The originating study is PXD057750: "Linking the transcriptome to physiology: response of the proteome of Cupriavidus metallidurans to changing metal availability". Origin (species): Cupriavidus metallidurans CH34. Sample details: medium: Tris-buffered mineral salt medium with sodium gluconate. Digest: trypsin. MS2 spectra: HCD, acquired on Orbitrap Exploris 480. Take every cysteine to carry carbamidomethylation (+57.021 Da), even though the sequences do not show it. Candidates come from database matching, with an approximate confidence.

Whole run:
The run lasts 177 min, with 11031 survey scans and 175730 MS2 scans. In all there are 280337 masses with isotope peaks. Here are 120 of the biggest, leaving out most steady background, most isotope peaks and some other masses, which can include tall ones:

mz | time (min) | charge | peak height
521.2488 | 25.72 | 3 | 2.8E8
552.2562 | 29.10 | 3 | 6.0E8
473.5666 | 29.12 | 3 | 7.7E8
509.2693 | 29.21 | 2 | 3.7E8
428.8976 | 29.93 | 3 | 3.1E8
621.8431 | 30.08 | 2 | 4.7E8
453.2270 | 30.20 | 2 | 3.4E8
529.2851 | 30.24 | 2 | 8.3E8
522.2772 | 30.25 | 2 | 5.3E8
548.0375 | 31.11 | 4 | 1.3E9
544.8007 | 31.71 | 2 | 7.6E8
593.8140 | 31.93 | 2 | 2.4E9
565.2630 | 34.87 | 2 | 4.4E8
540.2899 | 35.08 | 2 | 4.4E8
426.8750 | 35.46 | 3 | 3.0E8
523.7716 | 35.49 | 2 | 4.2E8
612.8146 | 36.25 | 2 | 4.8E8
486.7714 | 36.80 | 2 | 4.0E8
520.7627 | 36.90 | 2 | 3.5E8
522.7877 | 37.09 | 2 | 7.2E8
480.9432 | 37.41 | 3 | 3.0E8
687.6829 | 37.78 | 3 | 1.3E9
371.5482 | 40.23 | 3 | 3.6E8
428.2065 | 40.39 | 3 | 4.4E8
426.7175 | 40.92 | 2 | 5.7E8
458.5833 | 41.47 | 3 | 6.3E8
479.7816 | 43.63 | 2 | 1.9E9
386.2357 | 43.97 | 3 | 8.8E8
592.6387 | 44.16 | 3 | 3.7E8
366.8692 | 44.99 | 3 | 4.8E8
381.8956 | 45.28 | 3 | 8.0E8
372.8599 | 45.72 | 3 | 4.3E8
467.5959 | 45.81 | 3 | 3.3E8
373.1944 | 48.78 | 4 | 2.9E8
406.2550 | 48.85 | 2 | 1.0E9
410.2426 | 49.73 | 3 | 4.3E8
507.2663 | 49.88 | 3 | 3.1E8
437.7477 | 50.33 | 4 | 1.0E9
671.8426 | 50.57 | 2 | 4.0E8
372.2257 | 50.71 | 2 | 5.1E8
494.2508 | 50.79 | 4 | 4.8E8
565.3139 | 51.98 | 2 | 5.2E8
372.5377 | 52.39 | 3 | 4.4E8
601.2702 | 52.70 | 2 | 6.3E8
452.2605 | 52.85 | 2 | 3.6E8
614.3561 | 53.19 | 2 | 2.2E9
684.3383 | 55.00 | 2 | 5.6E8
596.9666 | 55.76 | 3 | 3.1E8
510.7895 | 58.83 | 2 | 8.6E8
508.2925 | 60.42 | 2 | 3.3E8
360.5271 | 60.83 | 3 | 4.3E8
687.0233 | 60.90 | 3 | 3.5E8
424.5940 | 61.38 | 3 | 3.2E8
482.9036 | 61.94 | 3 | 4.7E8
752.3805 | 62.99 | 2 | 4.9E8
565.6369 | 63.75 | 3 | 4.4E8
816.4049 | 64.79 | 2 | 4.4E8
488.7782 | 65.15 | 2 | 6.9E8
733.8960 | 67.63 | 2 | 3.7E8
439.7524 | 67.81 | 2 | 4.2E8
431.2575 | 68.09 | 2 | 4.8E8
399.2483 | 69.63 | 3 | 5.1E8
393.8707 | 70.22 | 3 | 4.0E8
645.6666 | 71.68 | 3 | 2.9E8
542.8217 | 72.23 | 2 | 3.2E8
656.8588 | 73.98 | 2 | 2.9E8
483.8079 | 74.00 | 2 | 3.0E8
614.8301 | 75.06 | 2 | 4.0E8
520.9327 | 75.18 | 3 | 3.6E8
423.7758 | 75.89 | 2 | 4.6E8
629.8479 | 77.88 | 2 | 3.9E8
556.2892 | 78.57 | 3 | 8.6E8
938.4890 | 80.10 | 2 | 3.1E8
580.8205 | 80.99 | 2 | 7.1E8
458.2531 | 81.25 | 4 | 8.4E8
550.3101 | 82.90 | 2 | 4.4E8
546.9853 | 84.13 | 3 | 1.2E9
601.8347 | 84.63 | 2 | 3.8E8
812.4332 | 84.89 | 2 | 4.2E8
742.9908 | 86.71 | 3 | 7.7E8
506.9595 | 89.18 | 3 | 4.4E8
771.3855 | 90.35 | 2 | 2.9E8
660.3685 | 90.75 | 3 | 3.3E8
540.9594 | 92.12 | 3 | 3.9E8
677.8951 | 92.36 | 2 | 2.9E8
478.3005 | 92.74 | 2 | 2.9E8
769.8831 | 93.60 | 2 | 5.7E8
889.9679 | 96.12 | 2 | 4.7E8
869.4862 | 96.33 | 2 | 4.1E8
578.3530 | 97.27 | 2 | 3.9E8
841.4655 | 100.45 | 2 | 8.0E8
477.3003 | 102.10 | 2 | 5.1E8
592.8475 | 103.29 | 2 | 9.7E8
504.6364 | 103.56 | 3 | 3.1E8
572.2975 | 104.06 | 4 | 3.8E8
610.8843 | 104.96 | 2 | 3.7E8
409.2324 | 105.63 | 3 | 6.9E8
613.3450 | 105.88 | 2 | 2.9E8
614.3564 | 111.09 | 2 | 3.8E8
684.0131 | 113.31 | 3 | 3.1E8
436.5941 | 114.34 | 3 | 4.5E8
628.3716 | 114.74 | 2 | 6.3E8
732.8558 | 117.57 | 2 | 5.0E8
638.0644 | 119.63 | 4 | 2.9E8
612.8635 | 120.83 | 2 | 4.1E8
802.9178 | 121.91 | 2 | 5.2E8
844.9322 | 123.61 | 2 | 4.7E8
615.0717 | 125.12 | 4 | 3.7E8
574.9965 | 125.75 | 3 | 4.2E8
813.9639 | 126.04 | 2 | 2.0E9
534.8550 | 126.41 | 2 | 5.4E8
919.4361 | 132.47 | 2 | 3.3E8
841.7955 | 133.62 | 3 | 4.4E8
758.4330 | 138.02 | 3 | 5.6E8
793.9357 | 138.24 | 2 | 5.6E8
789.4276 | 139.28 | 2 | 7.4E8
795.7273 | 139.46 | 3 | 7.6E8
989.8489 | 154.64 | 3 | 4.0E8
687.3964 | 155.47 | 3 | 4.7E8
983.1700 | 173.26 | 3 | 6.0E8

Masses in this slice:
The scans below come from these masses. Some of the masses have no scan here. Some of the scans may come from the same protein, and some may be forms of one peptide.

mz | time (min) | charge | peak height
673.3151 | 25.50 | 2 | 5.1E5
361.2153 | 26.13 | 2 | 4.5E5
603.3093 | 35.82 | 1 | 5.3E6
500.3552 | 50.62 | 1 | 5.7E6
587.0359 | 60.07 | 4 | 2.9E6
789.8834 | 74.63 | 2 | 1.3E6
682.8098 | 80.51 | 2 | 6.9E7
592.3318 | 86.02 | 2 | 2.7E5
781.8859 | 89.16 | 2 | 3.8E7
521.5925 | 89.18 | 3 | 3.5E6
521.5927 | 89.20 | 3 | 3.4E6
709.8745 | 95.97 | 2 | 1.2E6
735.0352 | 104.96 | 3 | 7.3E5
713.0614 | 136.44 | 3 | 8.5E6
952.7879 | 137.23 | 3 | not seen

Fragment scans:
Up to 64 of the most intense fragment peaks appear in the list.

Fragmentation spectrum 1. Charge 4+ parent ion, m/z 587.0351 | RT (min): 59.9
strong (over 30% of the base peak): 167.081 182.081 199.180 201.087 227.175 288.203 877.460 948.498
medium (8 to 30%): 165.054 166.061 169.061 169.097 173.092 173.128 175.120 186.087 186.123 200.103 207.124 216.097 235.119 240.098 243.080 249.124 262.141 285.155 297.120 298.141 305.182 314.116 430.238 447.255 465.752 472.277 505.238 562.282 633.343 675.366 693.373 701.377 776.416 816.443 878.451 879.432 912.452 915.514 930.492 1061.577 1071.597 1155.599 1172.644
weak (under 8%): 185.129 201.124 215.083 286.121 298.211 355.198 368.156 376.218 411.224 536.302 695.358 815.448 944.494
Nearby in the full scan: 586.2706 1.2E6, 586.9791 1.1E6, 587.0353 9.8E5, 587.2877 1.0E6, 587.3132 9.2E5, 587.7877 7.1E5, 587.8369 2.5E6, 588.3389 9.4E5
Plausible peptides: unassigned
Some peaks fit a peptide that may have been co-isolated: ILATTLDAATGK/2 at m/z 587.84, with b(2) at 227.175, b(3) at 298.211, y(3) at 305.182, y(4) at 376.218, y(5) at 447.255, y(6) at 562.282, y(7) at 675.366, y(8) at 776.416, y(9) at 877.460, y(10) at 948.498, y(11) at 1061.577

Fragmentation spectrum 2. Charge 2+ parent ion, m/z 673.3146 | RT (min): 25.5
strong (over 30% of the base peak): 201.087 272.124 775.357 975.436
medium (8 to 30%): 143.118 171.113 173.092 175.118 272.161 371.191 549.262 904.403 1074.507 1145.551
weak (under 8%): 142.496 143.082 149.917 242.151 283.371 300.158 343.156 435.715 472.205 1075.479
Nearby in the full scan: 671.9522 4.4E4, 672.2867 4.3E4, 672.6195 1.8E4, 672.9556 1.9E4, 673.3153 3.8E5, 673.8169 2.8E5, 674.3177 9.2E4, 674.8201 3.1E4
Plausible peptides:
1. AEAVAEPETSADR	0.99
Source protein: Zinc finger/thioredoxin putative domain-containing protein (Rmet_3067, Q1LIT7)
Annotated peaks: int(AV-CO) at 143.118, int(AV) at 171.113, a(2) at 173.092, y(1) at 175.118, b(2) at 201.087, int(AVA) at 242.151, b(3) at 272.124, b(4) at 371.191, y(5) at 549.262, y(7) at 775.357, y(8) at 904.403, y(9) at 975.436, y(10) at 1074.507, y(11) at 1145.551

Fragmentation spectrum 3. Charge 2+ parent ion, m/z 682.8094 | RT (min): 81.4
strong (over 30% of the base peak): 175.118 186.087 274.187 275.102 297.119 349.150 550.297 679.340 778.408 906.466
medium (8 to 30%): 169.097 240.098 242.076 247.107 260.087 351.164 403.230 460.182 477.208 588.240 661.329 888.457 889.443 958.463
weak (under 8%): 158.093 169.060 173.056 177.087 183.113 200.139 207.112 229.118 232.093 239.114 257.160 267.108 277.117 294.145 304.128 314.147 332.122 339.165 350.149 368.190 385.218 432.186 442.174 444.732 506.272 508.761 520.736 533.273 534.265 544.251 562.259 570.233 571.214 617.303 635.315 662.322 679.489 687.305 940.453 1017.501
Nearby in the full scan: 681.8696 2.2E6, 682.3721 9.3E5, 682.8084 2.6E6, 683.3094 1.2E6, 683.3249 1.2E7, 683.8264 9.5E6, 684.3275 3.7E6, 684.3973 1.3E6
Plausible peptides:
1. DGSFPAVEHTFSA	0.90
Source protein: 3-methyl-2-oxobutanoate hydroxymethyltransferase (panB, Q1LJ86)
Annotated peaks: b(2) at 173.056, y(2) at 177.087, a(3) at 232.093, b(3)-H2O at 242.076, b(3) at 260.087, y(5)-H2O at 544.251, y(5) at 562.259, y(9)-H2O at 940.453, y(9) at 958.463

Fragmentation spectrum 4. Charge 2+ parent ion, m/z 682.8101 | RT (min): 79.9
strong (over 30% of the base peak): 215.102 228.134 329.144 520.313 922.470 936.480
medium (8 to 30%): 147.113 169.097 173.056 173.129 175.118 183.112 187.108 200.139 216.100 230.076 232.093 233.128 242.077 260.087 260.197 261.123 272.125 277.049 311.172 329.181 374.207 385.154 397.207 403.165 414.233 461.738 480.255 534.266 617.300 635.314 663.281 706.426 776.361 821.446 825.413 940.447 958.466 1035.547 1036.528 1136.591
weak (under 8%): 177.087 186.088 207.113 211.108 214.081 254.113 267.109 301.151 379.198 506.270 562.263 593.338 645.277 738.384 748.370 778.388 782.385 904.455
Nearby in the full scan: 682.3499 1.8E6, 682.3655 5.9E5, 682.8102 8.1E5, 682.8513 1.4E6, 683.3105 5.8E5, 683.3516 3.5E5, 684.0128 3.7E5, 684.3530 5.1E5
The same precursor as scan 3, but 2 min earlier. The peaks in common include scan 3's b(2), b(3), y(2), y(5) and y(9).
Plausible peptides:
1. DGSFPAVEHTFSA	0.90
Source protein: 3-methyl-2-oxobutanoate hydroxymethyltransferase (panB, Q1LJ86)
Annotated peaks: b(2) at 173.056, y(2) at 177.087, a(3) at 232.093, b(3)-H2O at 242.077, b(3) at 260.087, y(5) at 562.263, y(9)-H2O at 940.447, y(9) at 958.466

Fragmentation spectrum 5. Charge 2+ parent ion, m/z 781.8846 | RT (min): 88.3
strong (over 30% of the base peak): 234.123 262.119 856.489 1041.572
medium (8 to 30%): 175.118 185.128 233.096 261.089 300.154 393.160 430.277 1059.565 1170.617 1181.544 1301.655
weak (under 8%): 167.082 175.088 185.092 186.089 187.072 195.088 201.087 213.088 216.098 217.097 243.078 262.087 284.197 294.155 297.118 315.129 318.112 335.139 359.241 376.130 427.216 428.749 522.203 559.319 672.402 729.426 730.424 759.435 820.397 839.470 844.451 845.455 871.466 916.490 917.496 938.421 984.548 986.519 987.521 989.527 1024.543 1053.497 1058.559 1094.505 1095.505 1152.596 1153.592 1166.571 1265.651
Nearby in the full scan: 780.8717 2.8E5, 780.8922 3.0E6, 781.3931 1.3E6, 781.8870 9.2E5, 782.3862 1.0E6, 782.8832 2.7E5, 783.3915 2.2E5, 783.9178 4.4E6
Plausible peptides:
1. NFMEGQPSIEAAIR	0.99
Source protein: 3-methyl-2-oxobutanoate hydroxymethyltransferase (panB, Q1LJ86)
Annotated peaks: int(PS-H2O) at 167.082, y(1) at 175.118, int(PS) at 185.092, int(AI) at 185.128, int(GQ) at 186.089, int(EG) at 187.072, int(EA) at 201.087, int(ME-CO) at 233.096, a(2) at 234.123, int(ME-H2O) at 243.078, int(ME) at 261.089, b(2) at 262.119, int(EGQ-H2O) at 297.118, int(EGQ) at 315.129, int(MEG) at 318.112, y(3) at 359.241, b(3)-NH3 at 376.130, b(3) at 393.160, int(PSIE) at 427.216, y(8)^2 at 428.749, y(4) at 430.277, b(4) at 522.203, y(5) at 559.319, y(6) at 672.402, y(7) at 759.435, y(8)-NH3 at 839.470, y(8) at 856.489, y(9) at 984.548, y(10)-NH3 at 1024.543, y(10) at 1041.572, y(11)-H2O at 1152.596, y(11)-NH3 at 1153.592, y(11) at 1170.617, y(12) at 1301.655

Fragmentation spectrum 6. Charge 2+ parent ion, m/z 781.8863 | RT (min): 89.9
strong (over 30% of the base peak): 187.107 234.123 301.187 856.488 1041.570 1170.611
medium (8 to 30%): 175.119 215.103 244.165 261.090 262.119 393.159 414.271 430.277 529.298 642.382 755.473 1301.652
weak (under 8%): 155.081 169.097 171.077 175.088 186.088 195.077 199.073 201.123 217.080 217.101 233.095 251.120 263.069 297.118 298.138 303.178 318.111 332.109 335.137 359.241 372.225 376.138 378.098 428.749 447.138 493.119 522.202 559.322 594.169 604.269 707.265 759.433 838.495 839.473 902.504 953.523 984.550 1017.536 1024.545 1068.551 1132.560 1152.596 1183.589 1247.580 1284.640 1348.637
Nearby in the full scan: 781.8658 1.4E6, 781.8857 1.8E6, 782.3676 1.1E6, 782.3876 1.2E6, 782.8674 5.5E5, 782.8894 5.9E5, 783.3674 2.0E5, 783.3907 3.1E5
Same precursor as scan 5, but 2 min later. Recurring here: scan 5's y(5), y(7), y(8), y(8)^2, y(9), y(10), y(11) and y(12).
Plausible peptides:
1. NFMEGQPSIEAAIR	0.99
Source protein: 3-methyl-2-oxobutanoate hydroxymethyltransferase (panB, Q1LJ86)
Annotated peaks: y(1) at 175.119, int(GQ) at 186.088, int(SI) at 201.123, int(ME-CO) at 233.095, a(2) at 234.123, int(ME) at 261.090, b(2) at 262.119, int(MEG) at 318.111, y(3) at 359.241, b(3) at 393.159, y(8)^2 at 428.749, y(4) at 430.277, b(4) at 522.202, y(5) at 559.322, y(7) at 759.433, y(8) at 856.488, y(9) at 984.550, y(10)-NH3 at 1024.545, y(10) at 1041.570, y(11)-H2O at 1152.596, y(11) at 1170.611, y(12) at 1301.652
Probably co-isolated: DVTDDDM[Oxidation]ILDIGPK/2 at m/z 781.87, with b(2) at 215.103, y(2) at 244.165, y(3) at 301.187, y(4) at 414.271, y(5) at 529.298, y(6) at 642.382, y(8) at 902.504, y(10) at 1132.560, y(11) at 1247.580, y(12) at 1348.637

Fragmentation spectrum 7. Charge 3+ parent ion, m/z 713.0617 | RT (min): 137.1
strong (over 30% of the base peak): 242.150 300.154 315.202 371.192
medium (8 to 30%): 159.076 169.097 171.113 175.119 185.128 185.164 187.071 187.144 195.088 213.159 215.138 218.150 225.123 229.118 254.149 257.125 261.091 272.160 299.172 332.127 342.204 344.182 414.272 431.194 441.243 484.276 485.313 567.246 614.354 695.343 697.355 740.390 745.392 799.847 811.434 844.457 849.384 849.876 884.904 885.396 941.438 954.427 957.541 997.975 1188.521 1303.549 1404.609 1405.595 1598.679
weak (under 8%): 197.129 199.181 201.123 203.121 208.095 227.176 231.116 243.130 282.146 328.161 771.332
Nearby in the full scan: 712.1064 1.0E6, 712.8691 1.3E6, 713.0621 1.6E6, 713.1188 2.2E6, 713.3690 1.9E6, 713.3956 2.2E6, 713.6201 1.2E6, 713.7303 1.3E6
Plausible peptides:
1. DALALQQAGAQLIVMEAVPAK	0.99
Source protein: 3-methyl-2-oxobutanoate hydroxymethyltransferase (panB, Q1LJ86)
Annotated peaks: a(2) at 159.076, int(PA) at 169.097, int(AV) at 171.113, int(AL) at 185.128, int(IV-CO) at 185.164, b(2) at 187.071, int(VP) at 197.129, int(LI-CO) at 199.181, y(2)-NH3 at 201.123, int(VM-CO) at 203.121, int(IV) at 213.159, y(2) at 218.150, int(LI) at 227.176, int(VM) at 231.116, int(QQ) at 257.125, int(ME) at 261.091, a(3) at 272.160, b(3)-H2O at 282.146, b(3) at 300.154, y(3) at 315.202, int(QQA) at 328.161, int(MEA) at 332.127, b(4) at 371.192, y(4) at 414.272, int(VMEA) at 431.194, int(ALQQ) at 441.243, b(5) at 484.276, y(5) at 485.313, y(6) at 614.354, b(7) at 740.390, y(7) at 745.392, b(8) at 811.434, y(8) at 844.457, y(9) at 957.541
Probably co-isolated: LQGITLEVIIAVGHTDSFGSDKYNDR/4 at m/z 712.87, with y(1) at 175.119, b(2) at 242.150, b(3) at 299.172, y(5) at 695.343, y(8) at 954.427, y(10) at 1188.521, y(11) at 1303.549, y(12) at 1404.609, y(14) at 1598.679

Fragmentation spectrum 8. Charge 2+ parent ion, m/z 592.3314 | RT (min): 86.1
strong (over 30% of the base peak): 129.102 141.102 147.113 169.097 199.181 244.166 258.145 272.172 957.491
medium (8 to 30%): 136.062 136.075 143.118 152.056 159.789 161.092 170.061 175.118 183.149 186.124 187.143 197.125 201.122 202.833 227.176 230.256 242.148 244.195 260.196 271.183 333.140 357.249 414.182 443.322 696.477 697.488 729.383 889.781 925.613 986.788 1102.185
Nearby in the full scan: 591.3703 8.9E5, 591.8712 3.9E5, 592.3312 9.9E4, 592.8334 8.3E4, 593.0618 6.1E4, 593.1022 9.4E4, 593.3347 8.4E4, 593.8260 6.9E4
Plausible peptides:
1. IIDIQDELPK	0.85
2. none of these	0.15
Source protein: CENP-V/GFA domain-containing protein (Rmet_4995, Q1LDB9)
Annotated peaks: y(1)-H2O at 129.102, y(1) at 147.113, a(2) at 199.181, b(2) at 227.176, y(2) at 244.166, y(3) at 357.249, y(6) at 729.383, y(8) at 957.491

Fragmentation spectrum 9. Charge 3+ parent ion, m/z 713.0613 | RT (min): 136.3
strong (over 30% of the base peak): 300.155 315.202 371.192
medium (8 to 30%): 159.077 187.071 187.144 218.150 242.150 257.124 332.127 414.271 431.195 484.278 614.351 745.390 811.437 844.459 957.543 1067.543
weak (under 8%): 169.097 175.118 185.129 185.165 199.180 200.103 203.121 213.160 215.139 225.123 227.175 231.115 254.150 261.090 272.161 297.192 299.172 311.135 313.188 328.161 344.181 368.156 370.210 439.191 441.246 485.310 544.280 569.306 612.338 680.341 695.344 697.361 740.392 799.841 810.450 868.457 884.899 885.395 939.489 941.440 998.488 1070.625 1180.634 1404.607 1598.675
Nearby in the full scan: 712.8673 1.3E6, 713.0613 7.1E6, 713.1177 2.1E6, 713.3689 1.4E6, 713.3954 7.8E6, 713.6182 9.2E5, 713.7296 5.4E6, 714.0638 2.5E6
Same precursor as scan 7. The peaks in common include scan 7's y(2), y(3), y(4), y(5), y(6), y(7), y(8) and y(9).
Plausible peptides:
1. DALALQQAGAQLIVMEAVPAK	0.99
Source protein: 3-methyl-2-oxobutanoate hydroxymethyltransferase (panB, Q1LJ86)
Annotated peaks: a(2) at 159.077, int(PA) at 169.097, int(AL) at 185.129, int(IV-CO) at 185.165, b(2) at 187.071, int(LI-CO) at 199.180, int(QA) at 200.103, int(VM-CO) at 203.121, int(IV) at 213.160, y(2) at 218.150, int(LI) at 227.175, int(VM) at 231.115, int(QQ) at 257.124, int(ME) at 261.090, a(3) at 272.161, y(3)-H2O at 297.192, b(3) at 300.155, int(ALQ) at 313.188, y(3) at 315.202, int(QQA) at 328.161, int(MEA) at 332.127, int(LQQ) at 370.210, b(4) at 371.192, y(4) at 414.271, int(VMEA) at 431.195, int(ALQQ) at 441.246, b(5) at 484.278, y(5) at 485.310, b(6) at 612.338, y(6) at 614.351, b(7) at 740.392, y(7) at 745.390, b(8) at 811.437, y(8) at 844.459, b(9) at 868.457, b(10) at 939.489, y(9) at 957.543, b(11) at 1067.543, y(10) at 1070.625, b(12) at 1180.634
Probably co-isolated: LQGITLEVIIAVGHTDSFGSDKYNDR/4 at m/z 712.87, with y(1) at 175.118, b(2) at 242.150, b(3) at 299.172, y(5) at 695.344, y(12) at 1404.607, y(14) at 1598.675

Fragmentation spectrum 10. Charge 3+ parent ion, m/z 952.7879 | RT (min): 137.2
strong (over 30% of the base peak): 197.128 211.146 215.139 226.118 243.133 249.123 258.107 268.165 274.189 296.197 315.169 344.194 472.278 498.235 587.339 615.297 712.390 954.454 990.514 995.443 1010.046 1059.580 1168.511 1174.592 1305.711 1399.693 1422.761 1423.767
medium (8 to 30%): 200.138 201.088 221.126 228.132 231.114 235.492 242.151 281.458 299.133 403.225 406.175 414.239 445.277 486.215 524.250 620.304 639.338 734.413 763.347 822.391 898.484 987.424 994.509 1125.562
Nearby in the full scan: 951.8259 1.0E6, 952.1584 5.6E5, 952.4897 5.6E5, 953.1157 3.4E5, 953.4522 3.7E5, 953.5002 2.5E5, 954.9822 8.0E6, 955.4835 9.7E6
Plausible peptides: no peptide assigned

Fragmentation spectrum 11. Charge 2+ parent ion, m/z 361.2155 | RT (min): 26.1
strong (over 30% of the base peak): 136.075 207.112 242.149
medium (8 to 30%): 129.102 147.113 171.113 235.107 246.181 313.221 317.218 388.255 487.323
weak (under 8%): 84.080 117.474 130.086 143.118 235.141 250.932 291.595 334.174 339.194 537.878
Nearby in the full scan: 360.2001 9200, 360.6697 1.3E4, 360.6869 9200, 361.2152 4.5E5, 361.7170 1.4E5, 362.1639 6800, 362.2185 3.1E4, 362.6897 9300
Plausible peptides:
1. AYVAAVK	0.99
Source protein: 3-methyl-2-oxobutanoate hydroxymethyltransferase (panB, Q1LJ86)
Annotated peaks: imm(K-NH3) at 84.080, y(1)-H2O at 129.102, y(1)-NH3 at 130.086, imm(Y) at 136.075, int(VA-CO) at 143.118, y(1) at 147.113, int(VA) at 171.113, a(2) at 207.112, b(2) at 235.107, int(VAA) at 242.149, y(2) at 246.181, y(3) at 317.218, b(3) at 334.174, y(4) at 388.255, y(5) at 487.323

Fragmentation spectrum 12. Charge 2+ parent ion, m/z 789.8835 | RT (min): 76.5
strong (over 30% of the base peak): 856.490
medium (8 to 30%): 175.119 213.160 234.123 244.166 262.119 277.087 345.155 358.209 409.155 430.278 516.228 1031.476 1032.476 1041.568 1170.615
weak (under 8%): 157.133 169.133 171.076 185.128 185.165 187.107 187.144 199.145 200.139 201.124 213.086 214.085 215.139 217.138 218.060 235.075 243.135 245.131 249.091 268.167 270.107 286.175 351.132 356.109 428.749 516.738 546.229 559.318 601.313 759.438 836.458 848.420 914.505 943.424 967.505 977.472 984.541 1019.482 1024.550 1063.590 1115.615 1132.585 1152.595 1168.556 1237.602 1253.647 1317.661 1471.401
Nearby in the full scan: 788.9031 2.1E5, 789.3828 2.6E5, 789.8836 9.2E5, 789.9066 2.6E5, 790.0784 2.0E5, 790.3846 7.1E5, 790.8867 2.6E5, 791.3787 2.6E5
Relative to scan 6, the neutral mass is about 15.99 Da heavier. Shared peaks include scan 6's y(4), y(5), y(7), y(8), y(8)^2, y(9), y(10) and y(11). Moved by the same mass: that scan's b(3) to 409.155, y(12) to 1317.661.
Plausible peptides:
1. NFM[Oxidation]EGQPSIEAAIR	0.99
Source protein: 3-methyl-2-oxobutanoate hydroxymethyltransferase (panB, Q1LJ86)
Annotated peaks: int(AI-CO) at 157.133, y(1) at 175.119, int(AI) at 185.128, int(SI) at 201.124, int(IE-CO) at 215.139, a(2) at 234.123, int(IE) at 243.135, int(M[Oxidation]E-CO) at 249.091, b(2) at 262.119, int(M[Oxidation]E) at 277.087, b(3)-CH4SO at 345.155, b(3) at 409.155, y(8)^2 at 428.749, y(4) at 430.278, y(5) at 559.318, y(7) at 759.438, y(8) at 856.490, y(9) at 984.541, y(10)-NH3 at 1024.550, y(10) at 1041.568, y(11)-H2O at 1152.595, y(11) at 1170.615, y(12)-CH4SO at 1253.647, y(12) at 1317.661

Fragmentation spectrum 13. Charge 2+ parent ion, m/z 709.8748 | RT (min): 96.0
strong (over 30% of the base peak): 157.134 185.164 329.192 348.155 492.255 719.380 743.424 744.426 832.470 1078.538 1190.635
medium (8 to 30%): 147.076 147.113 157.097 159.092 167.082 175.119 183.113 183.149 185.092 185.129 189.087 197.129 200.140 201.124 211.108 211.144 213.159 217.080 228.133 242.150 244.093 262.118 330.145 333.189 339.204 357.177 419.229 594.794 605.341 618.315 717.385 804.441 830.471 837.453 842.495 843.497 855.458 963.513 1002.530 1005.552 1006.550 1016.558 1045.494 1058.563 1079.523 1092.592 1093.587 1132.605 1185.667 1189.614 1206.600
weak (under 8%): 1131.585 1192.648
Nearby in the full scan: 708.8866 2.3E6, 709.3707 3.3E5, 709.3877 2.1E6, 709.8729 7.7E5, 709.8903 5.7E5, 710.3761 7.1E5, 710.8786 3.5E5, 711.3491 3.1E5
Plausible peptides:
1. VLQDMINIYPGR	0.99
Source protein: 3-methyl-2-oxobutanoate hydroxymethyltransferase (panB, Q1LJ86)
Annotated peaks: y(1) at 175.119, a(2) at 185.164, b(2) at 213.159, y(3) at 329.192, int(LQD) at 357.177, y(4) at 492.255, y(10)-H2O^2 at 594.794, y(5) at 605.341, y(6) at 719.380, y(7) at 832.470, y(8) at 963.513, y(9) at 1078.538, y(10) at 1206.600

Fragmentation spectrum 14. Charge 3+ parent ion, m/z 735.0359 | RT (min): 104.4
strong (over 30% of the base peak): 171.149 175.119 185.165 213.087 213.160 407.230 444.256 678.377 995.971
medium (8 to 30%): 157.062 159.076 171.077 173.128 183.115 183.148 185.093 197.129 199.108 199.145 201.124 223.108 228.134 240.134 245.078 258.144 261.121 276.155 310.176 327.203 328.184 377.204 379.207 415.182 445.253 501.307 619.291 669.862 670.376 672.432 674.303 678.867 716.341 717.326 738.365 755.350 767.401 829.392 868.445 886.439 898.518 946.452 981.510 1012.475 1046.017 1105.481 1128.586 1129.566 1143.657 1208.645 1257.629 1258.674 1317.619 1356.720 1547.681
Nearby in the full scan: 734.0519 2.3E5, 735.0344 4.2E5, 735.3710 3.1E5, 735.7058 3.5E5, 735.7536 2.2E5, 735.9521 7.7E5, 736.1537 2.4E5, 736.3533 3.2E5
Plausible peptides:
1. IVVDEVRDEFDLVDDPATR	0.90
Source protein: Uncharacterized protein (Rmet_2248, Q1LL49)
Annotated peaks: y(1) at 175.119, a(2) at 185.165, b(2) at 213.160, int(DLV) at 328.184, y(4) at 444.256, y(8)-H2O at 868.445, y(17)^2 at 995.971

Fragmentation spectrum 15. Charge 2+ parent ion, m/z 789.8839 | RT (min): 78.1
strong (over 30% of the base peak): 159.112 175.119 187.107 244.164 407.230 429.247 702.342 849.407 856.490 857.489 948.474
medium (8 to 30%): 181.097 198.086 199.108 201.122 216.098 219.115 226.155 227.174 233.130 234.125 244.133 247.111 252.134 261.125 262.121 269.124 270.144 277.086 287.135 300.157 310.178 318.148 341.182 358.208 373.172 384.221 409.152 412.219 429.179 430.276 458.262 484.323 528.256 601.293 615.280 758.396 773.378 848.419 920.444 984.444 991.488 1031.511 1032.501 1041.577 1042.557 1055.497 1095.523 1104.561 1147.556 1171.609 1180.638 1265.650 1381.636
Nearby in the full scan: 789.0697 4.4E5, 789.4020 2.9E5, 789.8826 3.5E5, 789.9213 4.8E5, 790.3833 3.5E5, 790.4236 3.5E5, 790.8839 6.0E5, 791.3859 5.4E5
The same precursor as scan 12, but 2 min later. The peaks in common include scan 12's b(2), b(3), y(1), y(4), y(8) and y(10).
Plausible peptides:
1. NFM[Oxidation]EGQPSIEAAIR	0.90
Source protein: 3-methyl-2-oxobutanoate hydroxymethyltransferase (panB, Q1LJ86)
Annotated peaks: y(1) at 175.119, a(2) at 234.125, b(2) at 262.121, b(3) at 409.152, y(4) at 430.276, y(8) at 856.490, y(10) at 1041.577

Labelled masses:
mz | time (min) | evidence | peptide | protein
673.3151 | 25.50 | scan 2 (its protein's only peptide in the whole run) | AEAVAEPETSADR | Zinc finger/thioredoxin putative domain-containing protein (Q1LIT7) (rests on one peptide)
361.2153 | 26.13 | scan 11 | AYVAAVK | panB
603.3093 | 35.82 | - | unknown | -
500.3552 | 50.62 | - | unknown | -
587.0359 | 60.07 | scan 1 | unknown | -
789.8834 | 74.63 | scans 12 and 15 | NFM[Oxidation]EGQPSIEAAIR | panB
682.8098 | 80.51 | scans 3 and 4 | DGSFPAVEHTFSA | panB
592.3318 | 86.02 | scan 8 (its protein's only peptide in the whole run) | IIDIQDELPK | CENP-V/GFA domain-containing protein (Q1LDB9) (rests on one peptide)
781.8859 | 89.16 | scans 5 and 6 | NFMEGQPSIEAAIR | panB
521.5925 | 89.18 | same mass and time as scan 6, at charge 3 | NFMEGQPSIEAAIR | panB
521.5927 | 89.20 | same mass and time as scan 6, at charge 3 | NFMEGQPSIEAAIR | panB
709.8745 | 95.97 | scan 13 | VLQDMINIYPGR | panB
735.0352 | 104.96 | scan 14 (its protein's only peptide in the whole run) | IVVDEVRDEFDLVDDPATR | Uncharacterized protein (Q1LL49) (rests on one peptide)
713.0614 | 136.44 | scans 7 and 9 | DALALQQAGAQLIVMEAVPAK | panB
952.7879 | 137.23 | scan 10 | unknown | -

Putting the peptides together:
- Scans 3, 4, 5, 6, 7, 9, 11, 12, 13 and 15: 5 peptides of 3-methyl-2-oxobutanoate hydroxymethyltransferase (panB, Q1LJ86). These scans cover residues 174-194, 222-233 and 240-273 of its 273 residues.